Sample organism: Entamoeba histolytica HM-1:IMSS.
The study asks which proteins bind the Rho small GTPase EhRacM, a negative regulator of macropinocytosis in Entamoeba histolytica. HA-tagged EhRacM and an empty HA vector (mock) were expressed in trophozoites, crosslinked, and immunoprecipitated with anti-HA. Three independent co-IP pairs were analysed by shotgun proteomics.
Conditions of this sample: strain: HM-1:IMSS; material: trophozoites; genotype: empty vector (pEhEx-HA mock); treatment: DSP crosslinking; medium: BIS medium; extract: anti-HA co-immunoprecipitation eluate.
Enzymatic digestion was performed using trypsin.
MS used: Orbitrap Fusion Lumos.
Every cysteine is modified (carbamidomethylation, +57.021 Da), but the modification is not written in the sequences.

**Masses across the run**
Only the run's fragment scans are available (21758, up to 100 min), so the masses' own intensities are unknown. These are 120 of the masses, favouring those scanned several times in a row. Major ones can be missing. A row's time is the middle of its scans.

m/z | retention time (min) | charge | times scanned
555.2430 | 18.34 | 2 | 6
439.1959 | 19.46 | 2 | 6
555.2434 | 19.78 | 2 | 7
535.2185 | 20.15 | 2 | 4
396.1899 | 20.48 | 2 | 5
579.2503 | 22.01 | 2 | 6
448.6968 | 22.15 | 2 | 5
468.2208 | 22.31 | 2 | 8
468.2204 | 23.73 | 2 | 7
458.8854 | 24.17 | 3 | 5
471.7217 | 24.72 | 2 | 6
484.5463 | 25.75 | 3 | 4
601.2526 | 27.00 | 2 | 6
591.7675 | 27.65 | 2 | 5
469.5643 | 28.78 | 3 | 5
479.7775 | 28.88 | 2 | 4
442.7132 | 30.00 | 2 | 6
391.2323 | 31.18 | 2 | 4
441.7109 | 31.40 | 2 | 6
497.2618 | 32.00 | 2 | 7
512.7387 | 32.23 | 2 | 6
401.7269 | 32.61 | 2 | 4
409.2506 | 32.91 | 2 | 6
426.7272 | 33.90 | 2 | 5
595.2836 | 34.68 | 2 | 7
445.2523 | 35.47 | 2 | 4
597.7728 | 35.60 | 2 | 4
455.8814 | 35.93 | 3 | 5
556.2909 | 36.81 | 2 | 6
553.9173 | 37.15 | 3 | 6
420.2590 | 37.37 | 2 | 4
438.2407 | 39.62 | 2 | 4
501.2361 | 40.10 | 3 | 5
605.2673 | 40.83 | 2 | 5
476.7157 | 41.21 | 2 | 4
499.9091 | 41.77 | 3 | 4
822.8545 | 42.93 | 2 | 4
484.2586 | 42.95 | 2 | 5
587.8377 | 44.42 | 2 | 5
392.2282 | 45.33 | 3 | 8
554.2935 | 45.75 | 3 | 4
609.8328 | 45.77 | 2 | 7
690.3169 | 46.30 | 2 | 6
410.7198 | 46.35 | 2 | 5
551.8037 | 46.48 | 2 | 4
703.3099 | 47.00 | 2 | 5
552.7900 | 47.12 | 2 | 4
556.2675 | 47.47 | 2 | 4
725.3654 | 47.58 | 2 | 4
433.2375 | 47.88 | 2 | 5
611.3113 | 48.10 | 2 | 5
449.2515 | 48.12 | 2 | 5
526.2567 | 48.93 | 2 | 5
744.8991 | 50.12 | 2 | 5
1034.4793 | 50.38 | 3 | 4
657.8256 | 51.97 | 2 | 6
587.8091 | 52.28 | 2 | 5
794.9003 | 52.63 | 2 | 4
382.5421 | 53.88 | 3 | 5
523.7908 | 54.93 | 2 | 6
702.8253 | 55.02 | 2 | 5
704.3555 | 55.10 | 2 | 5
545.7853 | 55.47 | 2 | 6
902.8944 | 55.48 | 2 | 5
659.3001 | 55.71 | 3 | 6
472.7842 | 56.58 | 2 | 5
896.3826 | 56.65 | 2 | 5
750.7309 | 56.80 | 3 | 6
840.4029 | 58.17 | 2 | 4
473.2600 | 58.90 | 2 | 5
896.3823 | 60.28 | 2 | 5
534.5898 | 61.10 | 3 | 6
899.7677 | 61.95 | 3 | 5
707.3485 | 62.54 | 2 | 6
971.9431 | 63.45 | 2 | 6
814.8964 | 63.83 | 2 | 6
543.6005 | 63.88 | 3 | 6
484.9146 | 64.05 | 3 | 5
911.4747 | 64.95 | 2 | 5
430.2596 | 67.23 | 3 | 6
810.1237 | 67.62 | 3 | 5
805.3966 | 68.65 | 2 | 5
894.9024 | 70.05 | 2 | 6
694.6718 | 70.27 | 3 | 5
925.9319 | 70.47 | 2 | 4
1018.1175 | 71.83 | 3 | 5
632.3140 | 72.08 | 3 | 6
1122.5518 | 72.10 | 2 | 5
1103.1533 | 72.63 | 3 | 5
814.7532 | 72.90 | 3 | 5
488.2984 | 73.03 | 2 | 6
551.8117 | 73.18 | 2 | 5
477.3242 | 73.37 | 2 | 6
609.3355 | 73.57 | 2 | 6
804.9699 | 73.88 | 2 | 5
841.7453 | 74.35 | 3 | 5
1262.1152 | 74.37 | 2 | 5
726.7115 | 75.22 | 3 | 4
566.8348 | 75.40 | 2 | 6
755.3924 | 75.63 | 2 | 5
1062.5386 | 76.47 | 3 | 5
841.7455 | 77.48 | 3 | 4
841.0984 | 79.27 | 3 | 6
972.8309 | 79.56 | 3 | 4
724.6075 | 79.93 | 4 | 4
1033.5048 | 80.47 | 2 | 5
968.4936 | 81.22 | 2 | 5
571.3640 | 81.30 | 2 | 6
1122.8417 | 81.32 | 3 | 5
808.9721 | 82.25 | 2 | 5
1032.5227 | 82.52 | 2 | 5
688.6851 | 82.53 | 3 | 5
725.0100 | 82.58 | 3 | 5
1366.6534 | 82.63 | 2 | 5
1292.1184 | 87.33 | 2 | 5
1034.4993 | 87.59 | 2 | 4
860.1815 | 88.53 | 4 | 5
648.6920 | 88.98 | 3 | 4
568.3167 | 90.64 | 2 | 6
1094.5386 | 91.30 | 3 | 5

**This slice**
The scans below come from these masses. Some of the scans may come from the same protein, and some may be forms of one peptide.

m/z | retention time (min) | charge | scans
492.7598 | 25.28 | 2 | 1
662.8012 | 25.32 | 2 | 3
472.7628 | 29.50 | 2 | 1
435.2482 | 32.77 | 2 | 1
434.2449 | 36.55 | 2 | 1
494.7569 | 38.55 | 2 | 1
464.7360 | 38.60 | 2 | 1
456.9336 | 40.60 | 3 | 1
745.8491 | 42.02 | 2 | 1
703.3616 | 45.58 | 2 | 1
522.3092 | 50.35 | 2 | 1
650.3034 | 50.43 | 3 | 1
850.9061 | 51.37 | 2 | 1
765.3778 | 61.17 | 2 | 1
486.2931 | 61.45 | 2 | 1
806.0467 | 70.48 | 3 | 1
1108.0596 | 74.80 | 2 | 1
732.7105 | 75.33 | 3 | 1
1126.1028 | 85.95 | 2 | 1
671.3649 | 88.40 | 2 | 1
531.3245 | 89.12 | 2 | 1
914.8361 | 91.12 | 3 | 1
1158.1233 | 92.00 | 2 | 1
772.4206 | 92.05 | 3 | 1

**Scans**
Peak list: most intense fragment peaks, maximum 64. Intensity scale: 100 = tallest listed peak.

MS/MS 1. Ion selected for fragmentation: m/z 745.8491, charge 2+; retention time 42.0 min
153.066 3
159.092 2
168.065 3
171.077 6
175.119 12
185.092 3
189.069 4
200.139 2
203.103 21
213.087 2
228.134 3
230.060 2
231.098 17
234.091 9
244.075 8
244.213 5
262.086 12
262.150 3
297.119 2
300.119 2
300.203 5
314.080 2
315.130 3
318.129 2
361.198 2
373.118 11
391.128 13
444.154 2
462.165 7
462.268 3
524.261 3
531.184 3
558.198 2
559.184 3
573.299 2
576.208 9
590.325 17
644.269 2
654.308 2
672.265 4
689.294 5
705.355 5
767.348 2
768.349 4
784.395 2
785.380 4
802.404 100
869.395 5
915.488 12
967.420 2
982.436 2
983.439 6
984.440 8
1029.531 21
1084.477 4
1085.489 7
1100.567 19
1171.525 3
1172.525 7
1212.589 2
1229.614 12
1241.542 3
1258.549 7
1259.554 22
First choice: CTEANIPDQSLSR (99%)
Protein: Rap-GAP domain-containing protein (EHI_138990, B1N3Q0)
Ion assignments: y7 = 802.404, y9 = 1029.531, y10 = 1100.567, y5 = 590.325, b3 = 391.128, y8 = 915.488, y11 = 1229.614, b2 = 262.086, y1 = 175.119, b3-H2O = 373.118, a2 = 234.091, b5 = 576.208, b2-H2O = 244.075, b4 = 462.165, b6 = 689.294, y6 = 705.355, y7-NH3 = 785.380, b6-NH3 = 672.265, b5-NH3 = 559.184, internal-PD-CO = 185.092, y2 = 262.150, y4 = 462.268, internal-NI = 228.134, internal-EAN = 315.130, b5-H2O = 558.198, b4-H2O = 444.154, internal-EAN-H2O = 297.119, internal-NI-CO = 200.139, y11-NH3 = 1212.589, y7-H2O = 784.395, internal-PD = 213.087, y5-NH3 = 573.299
Apparently also in the isolation window: TESSTNTNEYWR (2+), giving b2 = 231.098, b3 = 318.129, y2 = 361.198, y3 = 524.261, y5 = 767.348, y7 = 982.436

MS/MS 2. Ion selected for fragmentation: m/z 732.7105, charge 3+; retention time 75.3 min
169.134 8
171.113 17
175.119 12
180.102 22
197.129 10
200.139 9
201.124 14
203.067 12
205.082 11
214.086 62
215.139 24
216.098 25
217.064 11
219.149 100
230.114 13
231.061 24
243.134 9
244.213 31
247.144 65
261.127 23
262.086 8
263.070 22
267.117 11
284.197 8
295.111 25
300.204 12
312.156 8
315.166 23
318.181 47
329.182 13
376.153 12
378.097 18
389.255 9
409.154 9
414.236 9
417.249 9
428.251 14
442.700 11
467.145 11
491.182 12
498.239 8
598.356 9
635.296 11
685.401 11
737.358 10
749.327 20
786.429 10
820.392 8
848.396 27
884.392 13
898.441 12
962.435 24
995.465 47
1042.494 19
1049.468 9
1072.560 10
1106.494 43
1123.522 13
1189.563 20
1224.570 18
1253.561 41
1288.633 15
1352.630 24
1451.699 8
First choice: FVAVLSQVVFGSPTEHGM[Oxidation]FK (99%)
Protein: Rap-GAP domain-containing protein (EHI_138990, B1N3Q0)
Ion assignments: a2 = 219.149, b2 = 247.144, b3 = 318.181, y10 = 1106.494, y11 = 1253.561, y12 = 1352.630, y8 = 962.435, internal-SQV = 315.166, y11-CH4SO = 1189.563, y10-CH4SO = 1042.494, y12-CH4SO = 1288.633, internal-VLSQ = 428.251, internal-LSQ = 329.182, y8-CH4SO = 898.441, y5 = 635.296, a4 = 389.255, y9 = 1049.468, internal-SQVV = 414.236, b4 = 417.249, y4 = 498.239, internal-AVL = 284.197, y13 = 1451.699

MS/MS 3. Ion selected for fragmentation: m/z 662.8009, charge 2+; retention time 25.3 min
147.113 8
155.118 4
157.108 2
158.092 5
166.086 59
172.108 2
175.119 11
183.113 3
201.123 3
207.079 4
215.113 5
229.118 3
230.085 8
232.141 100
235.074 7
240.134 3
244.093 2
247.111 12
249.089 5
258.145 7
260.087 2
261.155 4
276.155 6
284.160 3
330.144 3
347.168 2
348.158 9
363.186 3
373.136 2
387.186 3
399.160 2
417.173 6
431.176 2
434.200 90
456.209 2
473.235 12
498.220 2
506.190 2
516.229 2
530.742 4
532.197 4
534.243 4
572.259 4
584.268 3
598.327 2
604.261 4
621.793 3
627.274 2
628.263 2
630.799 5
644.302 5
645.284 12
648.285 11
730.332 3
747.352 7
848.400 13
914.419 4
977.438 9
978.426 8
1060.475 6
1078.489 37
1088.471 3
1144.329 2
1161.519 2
First choice: VM[Oxidation]TETVNEEEK (99%)
Protein: Rap-GAP domain-containing protein (EHI_138990, B1N3Q0)
Ion assignments: y9 = 1078.489, y7 = 848.400, b2 = 247.111, y5 = 648.285, y8 = 977.438, b3 = 348.158, y1 = 147.113, y2-H2O = 258.145, y6 = 747.352, y2 = 276.155, y9-H2O = 1060.475, p-CH4SO++ = 630.799, y9-H2O++ = 530.742, y4 = 534.243, y10-H2O++ = 604.261, b2-CH4SO = 183.113, y6-NH3 = 730.332, y3-H2O = 387.186, b3-CH4SO = 284.160, internal-NEE = 373.136, y10-CH4SO = 1161.519, y4-H2O = 516.229

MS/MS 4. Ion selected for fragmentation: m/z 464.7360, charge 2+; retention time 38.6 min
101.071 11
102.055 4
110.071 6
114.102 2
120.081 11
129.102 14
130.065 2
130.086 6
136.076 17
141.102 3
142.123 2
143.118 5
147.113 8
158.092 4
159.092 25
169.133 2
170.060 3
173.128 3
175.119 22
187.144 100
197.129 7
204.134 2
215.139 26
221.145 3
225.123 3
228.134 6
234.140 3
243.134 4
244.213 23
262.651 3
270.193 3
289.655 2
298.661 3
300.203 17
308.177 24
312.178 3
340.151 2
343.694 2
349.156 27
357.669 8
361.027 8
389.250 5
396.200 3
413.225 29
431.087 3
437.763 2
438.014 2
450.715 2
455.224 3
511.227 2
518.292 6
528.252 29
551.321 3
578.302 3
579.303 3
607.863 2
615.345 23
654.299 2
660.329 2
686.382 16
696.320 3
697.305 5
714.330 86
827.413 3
First choice: TLWDTHR (99%)
Protein: Rap-GAP domain-containing protein (EHI_138990, B1N3Q0)
Ion assignments: a2 = 187.144, y5 = 714.330, y4 = 528.252, y3 = 413.225, y5-NH3++ = 349.156, b2 = 215.139, immonium W = 159.092, y1 = 175.119, y5++ = 357.669, b2-H2O = 197.129, immonium H = 110.071, y5-NH3 = 697.305, y1-NH3 = 158.092, y5-H2O = 696.320, y3-NH3 = 396.200, y6 = 827.413, y2 = 312.178, y4-NH3 = 511.227

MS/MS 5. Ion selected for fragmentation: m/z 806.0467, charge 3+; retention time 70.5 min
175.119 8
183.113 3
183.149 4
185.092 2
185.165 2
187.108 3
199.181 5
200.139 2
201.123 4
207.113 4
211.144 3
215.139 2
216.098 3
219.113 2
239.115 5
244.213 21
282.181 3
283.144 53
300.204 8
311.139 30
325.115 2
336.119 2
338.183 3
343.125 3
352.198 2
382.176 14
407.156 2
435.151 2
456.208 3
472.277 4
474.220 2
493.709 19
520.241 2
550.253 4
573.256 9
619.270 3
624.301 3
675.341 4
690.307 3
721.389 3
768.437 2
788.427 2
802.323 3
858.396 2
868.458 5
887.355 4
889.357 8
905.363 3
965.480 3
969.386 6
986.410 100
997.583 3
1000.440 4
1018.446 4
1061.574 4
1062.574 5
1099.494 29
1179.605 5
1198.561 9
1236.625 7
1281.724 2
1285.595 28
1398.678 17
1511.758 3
First choice: YFAYGDSTIISVLPSNDCHTR (99%)
Protein: Rap-GAP domain-containing protein (EHI_138990, B1N3Q0)
Ion assignments: y8 = 986.410, a2 = 283.144, b2 = 311.139, y9 = 1099.494, y11 = 1285.595, y8++ = 493.709, y12 = 1398.678, b3 = 382.176, y10 = 1198.561, y4 = 573.256, y1 = 175.119, y7 = 889.357, y8-NH3 = 969.386, internal-HT = 239.115, internal-LP-CO = 183.149, b9-H2O = 1000.440, y9++ = 550.253, b9 = 1018.446, internal-IS = 201.123, b8-H2O = 887.355, internal-SV = 187.108, internal-LP = 211.144, y13 = 1511.758, internal-IS-H2O = 183.113, y6 = 802.323, b8 = 905.363, internal-FA = 219.113, internal-AYGD = 407.156, internal-TI = 215.139, internal-YGD = 336.119, internal-PS = 185.092

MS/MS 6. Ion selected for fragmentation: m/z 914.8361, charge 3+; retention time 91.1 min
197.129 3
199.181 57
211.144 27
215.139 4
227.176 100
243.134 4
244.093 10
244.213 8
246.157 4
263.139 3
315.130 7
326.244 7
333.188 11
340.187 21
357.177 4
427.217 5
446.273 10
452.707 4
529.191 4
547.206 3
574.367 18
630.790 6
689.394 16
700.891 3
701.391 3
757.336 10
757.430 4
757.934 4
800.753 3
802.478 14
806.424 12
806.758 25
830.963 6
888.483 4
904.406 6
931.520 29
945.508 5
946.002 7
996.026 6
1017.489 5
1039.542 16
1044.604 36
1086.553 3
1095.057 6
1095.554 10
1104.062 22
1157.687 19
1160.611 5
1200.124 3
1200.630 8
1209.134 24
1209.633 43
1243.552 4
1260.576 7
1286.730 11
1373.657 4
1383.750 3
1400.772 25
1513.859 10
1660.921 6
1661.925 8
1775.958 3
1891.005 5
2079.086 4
First choice: LLVPIESTNDFLNEIIELDKLSAR (99%)
Protein: Rap-GAP domain-containing protein (EHI_138990, B1N3Q0)
Ion assignments: b2 = 227.176, a2 = 199.181, y21++ 13C = 1209.633, y9 = 1044.604, y8 = 931.520, internal-PI = 211.144, y21+++ 13C = 806.758, y12 = 1400.772, y21++ = 1209.134, y19++ = 1104.062, internal-PIE = 340.187, y10 = 1157.687, y5 = 574.367, y18++ = 1039.542, y6 = 689.394, y7 = 802.478, y21+++ = 806.424, y3 = 333.188, y11 = 1286.730, y13 = 1513.859, y19-NH3++ = 1095.554, internal-NE = 244.093, y4 = 446.273, y21-H2O++ 13C = 1200.630, y14 13C = 1661.925, b3 = 326.244, y16++ 13C = 946.002, y14 = 1660.921, y14++ = 830.963, y19-H2O++ = 1095.057, y17++ = 996.026, internal-PIES = 427.217, y16++ = 945.508, y20++ = 1160.611, y13++ 13C = 757.934, y13++ = 757.430, y15++ = 888.483, internal-LNE = 357.177, internal-IE = 243.134, y2 = 246.157, internal-IE-CO = 215.139, y15 = 1775.958, y12++ 13C = 701.391, y21-H2O++ = 1200.124, internal-VP = 197.129, y12-NH3 = 1383.750, y12++ = 700.891

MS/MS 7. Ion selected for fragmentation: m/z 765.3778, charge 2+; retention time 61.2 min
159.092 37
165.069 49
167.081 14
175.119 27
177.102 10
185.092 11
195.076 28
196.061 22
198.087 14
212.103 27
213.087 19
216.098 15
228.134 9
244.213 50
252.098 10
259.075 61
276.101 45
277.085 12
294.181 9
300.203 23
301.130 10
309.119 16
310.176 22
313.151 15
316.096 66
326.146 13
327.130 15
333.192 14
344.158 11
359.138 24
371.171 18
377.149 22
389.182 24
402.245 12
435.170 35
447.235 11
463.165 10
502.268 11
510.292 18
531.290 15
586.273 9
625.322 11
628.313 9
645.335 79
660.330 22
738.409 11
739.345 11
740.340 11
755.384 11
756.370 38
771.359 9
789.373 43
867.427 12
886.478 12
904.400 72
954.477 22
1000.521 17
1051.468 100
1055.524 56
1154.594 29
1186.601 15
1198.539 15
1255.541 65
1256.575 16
First choice: QSQWNIQPTNWK (99%)
Protein: Rap-GAP domain-containing protein (EHI_138990, B1N3Q0)
Ion assignments: y5 = 645.335, p-H2O++ = 756.370, immonium W = 159.092, y8 = 1000.521, internal-PTN = 313.151, b3-NH3 = 327.130, y9 = 1186.601, b2 = 216.098, y2 = 333.192, b2-H2O = 198.087, b3-H2O = 326.146, y7 = 886.478, y6-H2O = 755.384, y3 = 447.235, b3 = 344.158, b6-NH3 = 740.340, y5-NH3 = 628.313
Apparently also in the isolation window: EM[Oxidation]GFFDEEENLR (2+), giving y1 = 175.119, b2 = 277.085, y3 = 402.245, y4 = 531.290, y5 = 660.330, y6 = 789.373, y7 = 904.400, y8 = 1051.468, y9 = 1198.539

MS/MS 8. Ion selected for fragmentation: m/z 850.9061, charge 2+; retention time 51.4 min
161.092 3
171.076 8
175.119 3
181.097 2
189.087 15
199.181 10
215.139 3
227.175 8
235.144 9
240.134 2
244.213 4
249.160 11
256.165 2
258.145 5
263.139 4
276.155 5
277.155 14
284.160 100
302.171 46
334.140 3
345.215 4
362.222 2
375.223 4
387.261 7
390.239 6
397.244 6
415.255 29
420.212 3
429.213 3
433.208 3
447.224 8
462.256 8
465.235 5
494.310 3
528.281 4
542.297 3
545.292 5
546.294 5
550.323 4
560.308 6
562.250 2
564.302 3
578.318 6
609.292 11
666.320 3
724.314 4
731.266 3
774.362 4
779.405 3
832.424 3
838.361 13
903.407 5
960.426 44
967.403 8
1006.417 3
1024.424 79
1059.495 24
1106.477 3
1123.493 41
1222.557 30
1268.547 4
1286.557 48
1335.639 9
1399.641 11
First choice: STIIYVGENDM[Oxidation]SVEK (99%)
Protein: Rap-GAP domain-containing protein (EHI_138990, B1N3Q0)
Ion assignments: b3-H2O = 284.160, y9 = 1024.424, y11 = 1286.557, b3 = 302.171, y9-CH4SO = 960.426, y10 = 1123.493, y11-CH4SO = 1222.557, b4 = 415.255, y10-CH4SO = 1059.495, b2 = 189.087, internal-IY = 277.155, y7 = 838.361, y12 = 1399.641, y5 = 609.292, internal-IY-CO = 249.160, internal-II-CO = 199.181, y12-CH4SO = 1335.639, internal-YV-CO = 235.144, y8 = 967.403, b2-H2O = 171.076, y4 = 462.256, internal-II = 227.175, a4 = 387.261, b5-H2O = 560.308, internal-IIY = 390.239, b5 = 578.318, b4-H2O = 397.244, y2-H2O = 258.145, y8-CH4SO = 903.407, y2 = 276.155, y5-CH4SO = 545.292, y6 = 724.314, a5 = 550.323, y7-CH4SO = 774.362, internal-YV = 263.139, y3 = 375.223, y11-H2O = 1268.547, y9-H2O = 1006.417, internal-M[Oxidation]SV = 334.140, a2 = 161.092, internal-TI = 215.139, y10-NH3 = 1106.477, y10++ = 562.250

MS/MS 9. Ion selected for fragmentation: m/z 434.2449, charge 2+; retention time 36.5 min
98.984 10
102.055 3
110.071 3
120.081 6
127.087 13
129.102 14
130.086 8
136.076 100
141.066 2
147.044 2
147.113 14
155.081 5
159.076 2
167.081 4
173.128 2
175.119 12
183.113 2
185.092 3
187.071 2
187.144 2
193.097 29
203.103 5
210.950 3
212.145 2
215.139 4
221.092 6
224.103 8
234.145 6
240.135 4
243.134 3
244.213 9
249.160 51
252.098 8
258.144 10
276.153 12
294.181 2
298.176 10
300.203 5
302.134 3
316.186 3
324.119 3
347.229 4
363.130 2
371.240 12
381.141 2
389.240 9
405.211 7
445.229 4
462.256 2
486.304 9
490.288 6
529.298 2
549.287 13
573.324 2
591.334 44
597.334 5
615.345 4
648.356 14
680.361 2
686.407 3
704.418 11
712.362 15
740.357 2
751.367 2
First choice: YITTIEK (99%)
Protein: Rap-GAP domain-containing protein (EHI_138990, B1N3Q0)
Ion assignments: immonium Y = 136.076, a2 = 249.160, y5 = 591.334, y1-H2O = 129.102, y1 = 147.113, y2 = 276.153, y6 = 704.418, y2-H2O = 258.144, internal-ITT-H2O = 298.176, y3 = 389.240, y1-NH3 = 130.086, y4 = 490.288, internal-TT = 203.103, internal-IT = 215.139, internal-TTIE = 445.229, internal-ITT = 316.186, internal-IE = 243.134, immonium E = 102.055, internal-TT-H2O = 185.092, y6-H2O = 686.407, internal-IT-CO = 187.144, y5-H2O = 573.324

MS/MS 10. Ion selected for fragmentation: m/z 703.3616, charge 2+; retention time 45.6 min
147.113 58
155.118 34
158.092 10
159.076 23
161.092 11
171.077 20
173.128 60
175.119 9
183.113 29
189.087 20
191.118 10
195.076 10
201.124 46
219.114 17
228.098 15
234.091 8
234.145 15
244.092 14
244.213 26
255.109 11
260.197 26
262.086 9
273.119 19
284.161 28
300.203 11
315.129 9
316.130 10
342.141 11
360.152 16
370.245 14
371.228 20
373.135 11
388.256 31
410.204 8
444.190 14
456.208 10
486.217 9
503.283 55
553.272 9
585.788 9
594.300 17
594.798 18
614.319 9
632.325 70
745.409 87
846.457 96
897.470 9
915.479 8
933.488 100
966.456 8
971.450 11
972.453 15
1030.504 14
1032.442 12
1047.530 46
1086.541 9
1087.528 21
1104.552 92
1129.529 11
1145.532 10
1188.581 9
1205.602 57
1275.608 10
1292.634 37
First choice: LSTGNSTLEDQIK (99%)
Protein: Rap-GAP domain-containing protein (EHI_138990, B1N3Q0)
Ion assignments: y8 = 933.488, y7 = 846.457, y10 = 1104.552, y6 = 745.409, y5 = 632.325, a2 = 173.128, y1 = 147.113, y11 = 1205.602, y4 = 503.283, b2 = 201.124, y9 = 1047.530, y12 = 1292.634, y3 = 388.256, b2-H2O = 183.113, b3-H2O = 284.161, y2 = 260.197, internal-TG = 159.076, y10-NH3 = 1087.528, internal-ST-H2O = 171.077, y3-NH3 = 371.228, internal-ST = 189.087, internal-TGN = 273.119, y11-H2O++ 13C = 594.798, y11-H2O++ = 594.300, internal-STGN = 360.152, y3-H2O = 370.245, internal-DQ = 244.092, y9-NH3 = 1030.504, internal-TGN-H2O = 255.109, internal-EDQ = 373.135, internal-ST-CO = 161.092, b5-NH3 = 456.208, y12-NH3 = 1275.608, y5-H2O = 614.319, internal-LEDQ = 486.217, y11-NH3 = 1188.581, y10-H2O = 1086.541, y8-H2O = 915.479

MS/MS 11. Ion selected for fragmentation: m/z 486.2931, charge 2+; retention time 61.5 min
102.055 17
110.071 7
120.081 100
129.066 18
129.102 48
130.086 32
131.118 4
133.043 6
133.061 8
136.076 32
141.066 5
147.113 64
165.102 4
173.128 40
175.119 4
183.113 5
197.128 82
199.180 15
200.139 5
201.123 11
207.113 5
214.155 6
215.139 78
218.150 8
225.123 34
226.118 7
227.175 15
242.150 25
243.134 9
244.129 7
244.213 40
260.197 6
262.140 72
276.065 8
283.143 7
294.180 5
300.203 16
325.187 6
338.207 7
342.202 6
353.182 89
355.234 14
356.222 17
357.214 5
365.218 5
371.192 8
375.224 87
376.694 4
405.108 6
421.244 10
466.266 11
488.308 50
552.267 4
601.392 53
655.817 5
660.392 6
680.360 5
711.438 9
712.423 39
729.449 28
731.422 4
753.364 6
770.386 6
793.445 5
First choice: ELQLILDK (98%)
Protein: Rap-GAP domain-containing protein (EHI_138990, B1N3Q0)
Ion assignments: b3-H2O = 353.182, y3 = 375.224, a2 = 215.139, y2 = 262.140, y1 = 147.113, y5 = 601.392, y4 = 488.308, y1-H2O = 129.102, y6-NH3 = 712.423, b2-H2O = 225.123, y1-NH3 = 130.086, y6 = 729.449, internal-LQ = 242.150, y6-H2O++ = 356.222, a1 = 102.055, internal-LI-CO = 199.180, internal-LI = 227.175, internal-LQL = 355.234, b4-H2O = 466.266, y6-H2O = 711.438, b2 = 243.134, b3 = 371.192, y2-H2O = 244.129, internal-LQ-CO = 214.155, internal-ILD = 342.202, y3-H2O = 357.214

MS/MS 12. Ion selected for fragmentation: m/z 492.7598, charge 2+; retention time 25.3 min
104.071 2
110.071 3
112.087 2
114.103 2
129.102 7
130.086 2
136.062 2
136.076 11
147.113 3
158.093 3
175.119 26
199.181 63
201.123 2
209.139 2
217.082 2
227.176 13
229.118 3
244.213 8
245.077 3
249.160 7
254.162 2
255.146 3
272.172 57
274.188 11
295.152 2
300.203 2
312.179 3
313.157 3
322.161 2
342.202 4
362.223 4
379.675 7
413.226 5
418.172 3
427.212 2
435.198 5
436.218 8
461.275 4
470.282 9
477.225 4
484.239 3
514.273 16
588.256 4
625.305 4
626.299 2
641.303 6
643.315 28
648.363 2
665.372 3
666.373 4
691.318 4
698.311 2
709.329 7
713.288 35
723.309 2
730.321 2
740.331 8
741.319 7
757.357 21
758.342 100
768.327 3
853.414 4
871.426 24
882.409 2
First choice: LLDETTHR (99%)
Protein: Rap-GAP domain-containing protein (EHI_138990, B1N3Q0)
Ion assignments: y6 = 758.342, a2 = 199.181, y5 = 643.315, y1 = 175.119, y7 = 871.426, y4 = 514.273, b2 = 227.176, y6-H2O = 740.331, y7++ = 436.218, y6++ = 379.675, y6-NH3 = 741.319, y3 = 413.226, y5-H2O = 625.305, b3 = 342.202, y7-H2O = 853.414, internal-LD = 229.118, immonium H = 110.071, y2 = 312.179, y1-NH3 = 158.093, y5-H2O++ = 313.157, internal-DE = 245.077, immonium R-NH3 = 112.087, y7-H2O++ = 427.212, internal-LD-CO = 201.123, y5++ = 322.161, internal-DE-CO = 217.082, y2-NH3 = 295.152

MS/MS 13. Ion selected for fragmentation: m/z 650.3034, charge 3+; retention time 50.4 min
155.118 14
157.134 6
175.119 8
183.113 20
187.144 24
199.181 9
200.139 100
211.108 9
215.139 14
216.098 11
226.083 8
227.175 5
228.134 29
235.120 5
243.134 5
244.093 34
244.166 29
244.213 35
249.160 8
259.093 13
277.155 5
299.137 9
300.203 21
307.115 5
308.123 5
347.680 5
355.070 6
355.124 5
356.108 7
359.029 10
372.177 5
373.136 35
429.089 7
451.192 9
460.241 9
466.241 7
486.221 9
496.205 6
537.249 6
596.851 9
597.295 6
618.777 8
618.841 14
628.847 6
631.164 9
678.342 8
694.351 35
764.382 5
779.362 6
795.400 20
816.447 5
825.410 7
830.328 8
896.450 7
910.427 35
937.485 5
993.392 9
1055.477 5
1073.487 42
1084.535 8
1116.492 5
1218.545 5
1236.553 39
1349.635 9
First choice: NLNEEIYYDTPHSEPK (99%)
Protein: Rap-GAP domain-containing protein (EHI_138990, B1N3Q0)
Ion assignments: a2 = 200.139, y9 = 1073.487, y10 = 1236.553, internal-NEE = 373.136, y6 = 694.351, y8 = 910.427, internal-NE = 244.093, b2 = 228.134, y2 = 244.166, y7 = 795.400, internal-EI-CO = 215.139, internal-EE = 259.093, internal-NE-CO = 216.098, y4 = 460.241, y11 = 1349.635, internal-DTPH = 451.192, b2-NH3 = 211.108, internal-LNEE = 486.221, internal-NE-H2O = 226.083, y10++ = 618.777, internal-IY-CO = 249.160, y5 = 597.295, y9++ = 537.249, internal-IY = 277.155, internal-PH = 235.120, internal-NEE-H2O = 355.124, y10-H2O = 1218.545, y9-H2O = 1055.477, y6++ = 347.680, internal-EI = 243.134, internal-EEI = 372.177

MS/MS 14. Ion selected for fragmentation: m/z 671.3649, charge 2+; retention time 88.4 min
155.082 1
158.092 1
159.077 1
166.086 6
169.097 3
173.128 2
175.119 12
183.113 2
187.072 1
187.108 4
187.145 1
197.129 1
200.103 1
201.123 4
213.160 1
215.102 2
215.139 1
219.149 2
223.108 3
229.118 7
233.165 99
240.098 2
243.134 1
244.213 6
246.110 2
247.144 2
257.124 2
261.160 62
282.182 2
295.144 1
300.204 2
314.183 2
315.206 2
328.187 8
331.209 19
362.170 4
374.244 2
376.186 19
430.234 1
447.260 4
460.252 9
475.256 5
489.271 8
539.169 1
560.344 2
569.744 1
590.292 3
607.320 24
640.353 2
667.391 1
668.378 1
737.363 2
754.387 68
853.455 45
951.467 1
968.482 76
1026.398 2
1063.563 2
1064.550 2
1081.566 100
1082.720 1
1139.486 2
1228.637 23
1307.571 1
First choice: IFLDVFFEGVR (99%)
Protein: Rap-GAP domain-containing protein (EHI_138990, B1N3Q0)
Ion assignments: y9 = 1081.566, a2 = 233.165, y8 = 968.482, y6 = 754.387, b2 = 261.160, y7 = 853.455, y5 = 607.320, y10 = 1228.637, internal-FLD = 376.186, y3 = 331.209, y1 = 175.119, y4 = 460.252, internal-LDV = 328.187, b4 = 489.271, internal-LD = 229.118, internal-FLDV = 475.256, internal-LD-CO = 201.123, internal-DV-CO = 187.108, internal-DVF = 362.170, y5-NH3 = 590.292, b3 = 374.244, y9-NH3 = 1064.550, internal-VF-CO = 219.149, internal-VF = 247.144, y3-NH3 = 314.183, internal-DV = 215.102, y9-H2O = 1063.563, y6-NH3 = 737.363, internal-EG = 187.072, y1-NH3 = 158.092, internal-EG-CO = 159.077, internal-FF = 295.144

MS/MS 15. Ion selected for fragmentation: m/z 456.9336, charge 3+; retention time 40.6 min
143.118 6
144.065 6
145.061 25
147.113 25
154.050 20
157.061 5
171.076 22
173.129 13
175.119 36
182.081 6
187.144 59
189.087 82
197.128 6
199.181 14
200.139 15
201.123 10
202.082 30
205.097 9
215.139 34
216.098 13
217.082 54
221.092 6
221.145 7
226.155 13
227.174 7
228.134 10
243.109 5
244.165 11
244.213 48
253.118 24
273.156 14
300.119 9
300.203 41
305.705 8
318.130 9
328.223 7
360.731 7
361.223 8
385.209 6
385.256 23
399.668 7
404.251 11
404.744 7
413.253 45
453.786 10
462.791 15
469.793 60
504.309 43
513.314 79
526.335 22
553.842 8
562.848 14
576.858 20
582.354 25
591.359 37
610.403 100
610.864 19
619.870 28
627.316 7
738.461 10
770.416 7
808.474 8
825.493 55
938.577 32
First choice: SETIISQPKPIR (99%)
Protein: Rap-GAP domain-containing protein (EHI_138990, B1N3Q0)
Ion assignments: y5 = 610.403, a2 = 189.087, y8++ = 469.793, internal-TI-CO = 187.144, y7 = 825.493, b2 = 217.082, y7++ = 413.253, y1 = 175.119, internal-TI = 215.139, y8 = 938.577, y3 = 385.256, y9++ = 526.335, y10++ = 576.858, internal-II-CO = 199.181, internal-IS-CO = 173.129, internal-PK = 226.155, internal-SQ = 216.098, y6 = 738.461, internal-IS = 201.123, b3-H2O = 300.119, b3 = 318.130, y7-NH3 = 808.474, y6-NH3++ = 361.223, y5++ = 305.705, internal-TII = 328.223, internal-II = 227.174, internal-TI-H2O = 197.128

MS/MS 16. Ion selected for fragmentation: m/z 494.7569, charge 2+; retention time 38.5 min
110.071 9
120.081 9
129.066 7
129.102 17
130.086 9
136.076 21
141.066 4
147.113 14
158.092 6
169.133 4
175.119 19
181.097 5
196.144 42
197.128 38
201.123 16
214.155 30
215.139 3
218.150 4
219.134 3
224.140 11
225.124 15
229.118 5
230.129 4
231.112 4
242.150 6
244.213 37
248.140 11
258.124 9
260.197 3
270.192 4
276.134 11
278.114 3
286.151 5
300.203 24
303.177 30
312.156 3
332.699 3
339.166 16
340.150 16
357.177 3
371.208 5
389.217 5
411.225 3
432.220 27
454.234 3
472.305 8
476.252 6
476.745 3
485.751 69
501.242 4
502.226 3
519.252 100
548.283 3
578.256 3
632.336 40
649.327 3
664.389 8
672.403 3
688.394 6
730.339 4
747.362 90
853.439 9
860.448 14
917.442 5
First choice: QLDLSEGAR (99%)
Protein: Rap-GAP domain-containing protein (EHI_138990, B1N3Q0)
Ion assignments: y5 = 519.252, y7 = 747.362, p-H2O++ = 485.751, y6 = 632.336, y3 = 303.177, a2 = 214.155, y4 = 432.220, y1 = 175.119, internal-LS = 201.123, b3-H2O = 339.166, b3-NH3 = 340.150, b2-NH3 = 225.124, y8 = 860.448, b2-H2O = 224.140, internal-GA = 129.066, y1-NH3 = 158.092, b2 = 242.150, internal-LD = 229.118, y3-NH3 = 286.151, y7-NH3 = 730.339, y5-H2O = 501.242, b3 = 357.177, y5-NH3 = 502.226

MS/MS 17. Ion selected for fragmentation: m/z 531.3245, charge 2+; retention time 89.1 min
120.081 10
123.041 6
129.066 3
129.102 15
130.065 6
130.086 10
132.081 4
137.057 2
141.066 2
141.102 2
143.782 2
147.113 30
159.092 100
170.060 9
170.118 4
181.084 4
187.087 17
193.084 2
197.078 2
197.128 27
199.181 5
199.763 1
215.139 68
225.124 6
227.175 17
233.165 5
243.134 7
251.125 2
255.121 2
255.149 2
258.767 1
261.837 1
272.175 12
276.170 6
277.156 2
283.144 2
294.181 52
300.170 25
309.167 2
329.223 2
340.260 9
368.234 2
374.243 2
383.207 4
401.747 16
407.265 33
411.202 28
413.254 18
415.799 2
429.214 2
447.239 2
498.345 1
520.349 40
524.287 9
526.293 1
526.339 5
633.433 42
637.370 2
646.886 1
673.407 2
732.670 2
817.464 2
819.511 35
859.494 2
First choice: ELWLLLFK (99%)
Protein: Rap-GAP domain-containing protein (EHI_138990, B1N3Q0)
Ion assignments: immonium W = 159.092, a2 = 215.139, y2 = 294.181, y5 = 633.433, y4 = 520.349, y6 = 819.511, y3 = 407.265, y1 = 147.113, b3-H2O = 411.202, internal-LW = 300.170, internal-LWL = 413.254, internal-LL = 227.175, y6-NH3++ = 401.747, y1-H2O = 129.102, internal-LW-CO = 272.175, y1-NH3 = 130.086, immonium F = 120.081, b4-H2O = 524.287, internal-LLL = 340.260, b2 = 243.134, y2-H2O = 276.170, b2-H2O = 225.124, internal-LWLL = 526.339, internal-LL-CO = 199.181, b3 = 429.214, internal-LLF = 374.243, b5-H2O = 637.370, y2-NH3 = 277.156

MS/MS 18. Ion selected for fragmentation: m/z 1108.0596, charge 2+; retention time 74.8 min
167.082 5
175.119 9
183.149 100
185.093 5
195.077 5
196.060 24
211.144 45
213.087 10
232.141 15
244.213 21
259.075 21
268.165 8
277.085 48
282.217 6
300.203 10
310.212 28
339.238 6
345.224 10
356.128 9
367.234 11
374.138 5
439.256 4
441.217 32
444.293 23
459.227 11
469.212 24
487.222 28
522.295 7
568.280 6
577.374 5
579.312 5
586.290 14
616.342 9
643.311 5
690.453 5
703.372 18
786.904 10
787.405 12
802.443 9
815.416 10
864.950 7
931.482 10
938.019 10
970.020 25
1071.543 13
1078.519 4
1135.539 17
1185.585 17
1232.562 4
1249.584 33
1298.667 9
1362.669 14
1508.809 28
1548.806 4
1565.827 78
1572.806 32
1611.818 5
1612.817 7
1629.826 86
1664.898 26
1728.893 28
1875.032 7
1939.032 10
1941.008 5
First choice: EM[Oxidation]PIVGPLLNGM[Oxidation]EVSGDVLGR (99%)
Protein: Rap-GAP domain-containing protein (EHI_138990, B1N3Q0)
Ion assignments: internal-PI-CO = 183.149, y16 = 1629.826, y16-CH4SO = 1565.827, b2 = 277.085, internal-PI = 211.144, y12 = 1249.584, y15 = 1572.806, internal-PIV = 310.212, b4 = 487.222, y17 = 1728.893, y15-CH4SO = 1508.809, y17-CH4SO = 1664.898, y19++ = 970.020, b4-H2O = 469.212, y4 = 444.293, b2-H2O = 259.075, y7 = 703.372, y11 = 1135.539, y12-CH4SO = 1185.585, y2 = 232.141, y13 = 1362.669, b5 = 586.290, y11-CH4SO = 1071.543, y15++ 13C = 787.405, a4 = 459.227, internal-PIVG = 367.234, y15++ = 786.904, y3 = 345.224, y16++ = 815.416, b2-CH4SO = 213.087, y9 = 931.482, y19-CH4SO++ = 938.019, y19 = 1939.032, y1 = 175.119, y13-CH4SO = 1298.667, y8 = 802.443, y6 = 616.342, b3-H2O = 356.128, internal-GPL = 268.165, y19-CH4SO = 1875.032, y17++ = 864.950, b5-CH4SO = 522.295, y16-H2O 13C = 1612.817, b6-CH4SO = 579.312, y16-H2O = 1611.818, b3 = 374.138, internal-PIVGPL = 577.374, b6 = 643.311, y10 = 1078.519, y12-NH3 = 1232.562

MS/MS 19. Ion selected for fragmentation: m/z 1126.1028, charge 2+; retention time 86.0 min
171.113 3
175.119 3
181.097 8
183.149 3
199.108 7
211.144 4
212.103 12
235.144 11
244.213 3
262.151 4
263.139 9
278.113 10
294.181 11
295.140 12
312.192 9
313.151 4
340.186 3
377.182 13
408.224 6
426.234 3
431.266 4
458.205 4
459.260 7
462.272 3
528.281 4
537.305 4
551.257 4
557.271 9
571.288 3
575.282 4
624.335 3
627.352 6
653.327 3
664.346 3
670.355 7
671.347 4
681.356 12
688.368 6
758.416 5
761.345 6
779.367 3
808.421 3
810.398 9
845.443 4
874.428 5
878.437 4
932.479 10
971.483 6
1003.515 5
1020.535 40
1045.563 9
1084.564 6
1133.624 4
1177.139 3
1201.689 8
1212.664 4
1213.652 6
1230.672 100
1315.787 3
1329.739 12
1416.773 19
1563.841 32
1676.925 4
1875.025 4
First choice: VYNPTIFSVPLPIEGSNYIK (99%)
Protein: Rap-GAP domain-containing protein (EHI_138990, B1N3Q0)
Ion assignments: y11 = 1230.672, y9 = 1020.535, y14 = 1563.841, y13 = 1416.773, b3 = 377.182, internal-NPT-H2O = 295.140, y6 = 681.356, internal-NP = 212.103, y12 = 1329.739, internal-PTI-H2O = 294.181, a2 = 235.144, internal-YN = 278.113, y7 = 810.398, b2 = 263.139, b5-H2O = 557.271, internal-PTI = 312.192, internal-PT-H2O = 181.097, internal-PT = 199.108, internal-PTIF = 459.260, b6-H2O = 670.355, b11-H2O = 1213.652, b6 = 688.368, b9-H2O = 1003.515, y15 = 1676.925, internal-NPT = 313.151, y17 = 1875.025, b5 = 575.282, y11-H2O = 1212.664, internal-PL = 211.144, y4 = 537.305, y10 = 1133.624, y5 = 624.335, internal-NPTI = 426.234, internal-PL-CO = 183.149, internal-PT-CO = 171.113, internal-PIE = 340.186

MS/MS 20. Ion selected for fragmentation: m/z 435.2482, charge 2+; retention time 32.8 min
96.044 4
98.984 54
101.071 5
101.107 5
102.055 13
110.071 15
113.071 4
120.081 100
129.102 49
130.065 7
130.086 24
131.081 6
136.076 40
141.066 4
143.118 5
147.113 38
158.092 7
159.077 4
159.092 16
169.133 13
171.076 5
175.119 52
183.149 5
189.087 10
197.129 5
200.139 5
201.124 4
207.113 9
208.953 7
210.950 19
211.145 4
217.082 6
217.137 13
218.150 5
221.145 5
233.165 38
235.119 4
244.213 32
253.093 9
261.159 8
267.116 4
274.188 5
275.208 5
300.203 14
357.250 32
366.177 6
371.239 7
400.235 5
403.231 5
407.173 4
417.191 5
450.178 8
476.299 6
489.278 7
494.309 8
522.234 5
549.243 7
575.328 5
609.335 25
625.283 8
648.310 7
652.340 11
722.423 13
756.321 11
First choice: FIDHPLK (99%)
Protein: Rap-GAP domain-containing protein (EHI_138990, B1N3Q0)
Ion assignments: immonium F = 120.081, y1-H2O = 129.102, a2 = 233.165, y1 = 147.113, y3 = 357.250, y5 = 609.335, y1-NH3 = 130.086, immonium H = 110.071, y6 = 722.423, y4 = 494.309, b2 = 261.159, y4-H2O = 476.299, internal-IDH = 366.177, immonium K = 101.107

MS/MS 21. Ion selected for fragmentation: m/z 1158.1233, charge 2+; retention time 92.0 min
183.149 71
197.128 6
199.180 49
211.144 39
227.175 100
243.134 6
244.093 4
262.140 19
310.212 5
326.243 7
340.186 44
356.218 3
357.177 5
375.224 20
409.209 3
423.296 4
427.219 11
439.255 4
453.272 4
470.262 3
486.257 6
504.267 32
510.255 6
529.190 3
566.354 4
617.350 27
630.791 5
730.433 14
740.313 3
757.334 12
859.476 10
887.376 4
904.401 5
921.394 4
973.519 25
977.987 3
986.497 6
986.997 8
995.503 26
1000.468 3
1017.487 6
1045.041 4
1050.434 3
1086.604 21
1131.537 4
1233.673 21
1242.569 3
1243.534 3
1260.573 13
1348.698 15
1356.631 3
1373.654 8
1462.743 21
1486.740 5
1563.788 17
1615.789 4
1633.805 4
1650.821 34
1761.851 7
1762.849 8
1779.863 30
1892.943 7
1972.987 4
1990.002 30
Compared with scan 6, this peptide measures about 427.25 Da lighter. Shared peaks include that scan's b2 and b3. Moved by the same mass: scan 6's y6 to 262.140 (y2 here), y7 to 375.224 (y3 here), y8 to 504.267 (y4 here), y9 to 617.350 (y5 here), y10 to 730.433 (y6 here).
First choice: LLVPIESTNDFLNEIIELDK (99%)
Protein: Rap-GAP domain-containing protein (EHI_138990, B1N3Q0)
Ion assignments: b2 = 227.175, internal-PI-CO = 183.149, a2 = 199.180, internal-PIE = 340.186, internal-PI = 211.144, y14 = 1650.821, y4 = 504.267, y17 = 1990.002, y15 = 1779.863, y5 = 617.350, y17++ = 995.503, y8 = 973.519, y10 = 1233.673, y9 = 1086.604, y12 = 1462.743, y3 = 375.224, y2 = 262.140, y13 = 1563.788, y11 = 1348.698, y6 = 730.433, internal-PIES = 427.219, y7 = 859.476, y15-NH3 = 1762.849, y17-NH3++ = 986.997, b3 = 326.243, y16 = 1892.943, y15-H2O = 1761.851, y4-H2O = 486.257, internal-IE = 243.134, internal-VP = 197.128, y17-H2O++ = 986.497, internal-LNE = 357.177, internal-LVP = 310.212, y17-NH3 = 1972.987, internal-NE = 244.093, b4 = 423.296, internal-VPIE = 439.255, y18++ = 1045.041, y14-NH3 = 1633.805, internal-LNEI = 470.262, internal-EII = 356.218

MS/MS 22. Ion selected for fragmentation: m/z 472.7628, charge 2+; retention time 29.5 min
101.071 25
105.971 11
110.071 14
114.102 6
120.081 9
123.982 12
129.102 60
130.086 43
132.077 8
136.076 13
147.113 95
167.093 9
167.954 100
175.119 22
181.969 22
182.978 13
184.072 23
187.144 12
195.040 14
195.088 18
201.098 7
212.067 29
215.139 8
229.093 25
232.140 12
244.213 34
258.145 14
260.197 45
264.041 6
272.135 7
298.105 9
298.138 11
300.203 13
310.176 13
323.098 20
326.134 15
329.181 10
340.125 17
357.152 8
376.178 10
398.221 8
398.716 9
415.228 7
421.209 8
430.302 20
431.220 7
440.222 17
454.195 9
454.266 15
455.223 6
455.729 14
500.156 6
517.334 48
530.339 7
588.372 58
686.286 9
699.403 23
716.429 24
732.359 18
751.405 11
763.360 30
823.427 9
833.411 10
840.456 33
First choice: NNQASGIIK (99%)
Protein: Rap-GAP domain-containing protein (EHI_138990, B1N3Q0)
Ion assignments: y1 = 147.113, y1-H2O = 129.102, y6 = 588.372, y5 = 517.334, y2 = 260.197, y1-NH3 = 130.086, b2-NH3 = 212.067, b2 = 229.093, immonium Q = 101.071, y7 = 716.429, y7-NH3 = 699.403, y4 = 430.302, b3-NH3 = 340.125, internal-SGI = 258.145, internal-ASGI = 329.181, b3 = 357.152, a2 = 201.098

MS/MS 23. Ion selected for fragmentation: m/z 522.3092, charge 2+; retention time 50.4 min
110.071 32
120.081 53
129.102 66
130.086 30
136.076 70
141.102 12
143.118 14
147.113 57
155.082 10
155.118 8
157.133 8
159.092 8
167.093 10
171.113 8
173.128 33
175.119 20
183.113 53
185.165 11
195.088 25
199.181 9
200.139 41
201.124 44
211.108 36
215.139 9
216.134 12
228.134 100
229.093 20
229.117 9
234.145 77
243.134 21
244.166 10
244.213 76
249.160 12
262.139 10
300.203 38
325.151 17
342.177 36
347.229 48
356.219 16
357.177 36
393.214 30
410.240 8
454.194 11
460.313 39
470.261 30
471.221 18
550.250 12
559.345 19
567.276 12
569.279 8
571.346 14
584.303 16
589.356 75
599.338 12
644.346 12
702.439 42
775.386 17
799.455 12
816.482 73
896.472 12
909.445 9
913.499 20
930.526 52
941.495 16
First choice: LNNIEIISK (99%)
Protein: Rap-GAP domain-containing protein (EHI_138990, B1N3Q0)
Ion assignments: b2 = 228.134, y2 = 234.145, y5 = 589.356, y7 = 816.482, y1-H2O = 129.102, y1 = 147.113, internal-IS-H2O = 183.113, y8 = 930.526, y3 = 347.229, internal-IS = 201.124, y6 = 702.439, a2 = 200.139, y4 = 460.313, b2-NH3 = 211.108, b3 = 342.177, internal-NIE = 357.177, internal-IS-CO = 173.128, y1-NH3 = 130.086, internal-NIEI = 470.261, internal-IE = 243.134, y8-NH3 = 913.499, internal-NN = 229.093, internal-NNIE = 471.221, b3-NH3 = 325.151, b5 = 584.303, internal-IEI = 356.219, y5-H2O = 571.346, y2-H2O = 216.134, b5-NH3 = 567.276, y7-NH3 = 799.455, internal-IE-CO = 215.139

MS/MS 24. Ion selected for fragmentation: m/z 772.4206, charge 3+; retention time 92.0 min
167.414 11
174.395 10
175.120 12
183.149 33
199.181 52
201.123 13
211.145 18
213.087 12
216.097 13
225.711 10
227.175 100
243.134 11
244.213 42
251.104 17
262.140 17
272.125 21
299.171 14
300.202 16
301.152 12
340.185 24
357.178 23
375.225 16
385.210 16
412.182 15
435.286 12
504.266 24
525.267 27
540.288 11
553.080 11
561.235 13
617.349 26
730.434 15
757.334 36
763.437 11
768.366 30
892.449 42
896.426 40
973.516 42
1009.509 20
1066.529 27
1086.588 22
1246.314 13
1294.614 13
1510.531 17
Same neutral mass as scan 21, in a different charge state and at about the same time. The peaks in common include that scan's b2, y2, y3, y4, y5, y6, y8 and y9.
First choice: LLVPIESTNDFLNEIIELDK (90%)
Protein: Rap-GAP domain-containing protein (EHI_138990, B1N3Q0)
Ion assignments: b2 = 227.175, a2 = 199.181, y8 = 973.516, y5 = 617.349, internal-PIE = 340.185, y4 = 504.266, internal-LNE = 357.178, y9 = 1086.588, y2 = 262.140, y3 = 375.225, y6 = 730.434

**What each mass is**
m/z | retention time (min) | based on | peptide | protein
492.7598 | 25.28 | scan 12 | LLDETTHR | Rap-GAP domain-containing protein (B1N3Q0)
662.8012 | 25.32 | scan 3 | VM[Oxidation]TETVNEEEK | Rap-GAP domain-containing protein (B1N3Q0)
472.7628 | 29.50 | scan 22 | NNQASGIIK | Rap-GAP domain-containing protein (B1N3Q0)
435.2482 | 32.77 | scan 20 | FIDHPLK | Rap-GAP domain-containing protein (B1N3Q0)
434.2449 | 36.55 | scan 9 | YITTIEK | Rap-GAP domain-containing protein (B1N3Q0)
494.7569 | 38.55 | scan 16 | QLDLSEGAR | Rap-GAP domain-containing protein (B1N3Q0)
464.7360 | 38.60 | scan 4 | TLWDTHR | Rap-GAP domain-containing protein (B1N3Q0)
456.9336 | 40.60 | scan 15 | SETIISQPKPIR | Rap-GAP domain-containing protein (B1N3Q0)
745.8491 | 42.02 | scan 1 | CTEANIPDQSLSR | Rap-GAP domain-containing protein (B1N3Q0)
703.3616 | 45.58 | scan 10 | LSTGNSTLEDQIK | Rap-GAP domain-containing protein (B1N3Q0)
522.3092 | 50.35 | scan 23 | LNNIEIISK | Rap-GAP domain-containing protein (B1N3Q0)
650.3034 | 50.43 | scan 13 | NLNEEIYYDTPHSEPK | Rap-GAP domain-containing protein (B1N3Q0)
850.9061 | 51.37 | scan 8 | STIIYVGENDM[Oxidation]SVEK | Rap-GAP domain-containing protein (B1N3Q0)
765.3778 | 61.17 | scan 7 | QSQWNIQPTNWK | Rap-GAP domain-containing protein (B1N3Q0)
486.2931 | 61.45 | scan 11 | ELQLILDK | Rap-GAP domain-containing protein (B1N3Q0)
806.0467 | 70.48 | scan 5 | YFAYGDSTIISVLPSNDCHTR | Rap-GAP domain-containing protein (B1N3Q0)
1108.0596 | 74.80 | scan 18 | EM[Oxidation]PIVGPLLNGM[Oxidation]EVSGDVLGR | Rap-GAP domain-containing protein (B1N3Q0)
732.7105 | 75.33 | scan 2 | FVAVLSQVVFGSPTEHGM[Oxidation]FK | Rap-GAP domain-containing protein (B1N3Q0)
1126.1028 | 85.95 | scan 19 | VYNPTIFSVPLPIEGSNYIK | Rap-GAP domain-containing protein (B1N3Q0)
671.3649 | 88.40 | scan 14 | IFLDVFFEGVR | Rap-GAP domain-containing protein (B1N3Q0)
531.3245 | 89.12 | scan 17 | ELWLLLFK | Rap-GAP domain-containing protein (B1N3Q0)
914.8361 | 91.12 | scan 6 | LLVPIESTNDFLNEIIELDKLSAR | Rap-GAP domain-containing protein (B1N3Q0)
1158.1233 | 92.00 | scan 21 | LLVPIESTNDFLNEIIELDK | Rap-GAP domain-containing protein (B1N3Q0)
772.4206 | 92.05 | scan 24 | LLVPIESTNDFLNEIIELDK | Rap-GAP domain-containing protein (B1N3Q0)

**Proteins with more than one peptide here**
- Scans 1, 2, 3, 4, 5, 6, 7, 8, 9, 10, 11, 12, 13, 14, 15, 16, 17, 18, 19, 20, 21, 22, 23 and 24: 23 peptides of Rap-GAP domain-containing protein (EHI_138990, B1N3Q0). These scans cover residues 471-506, 512-518, 521-544, 569-592, 727-739, 818-828, 901-908, 942-995, 1038-1046, 1088-1105, 1120-1128, 1148-1171, 1176-1190, 1308-1328 and 1377-1384 of its 1386 residues.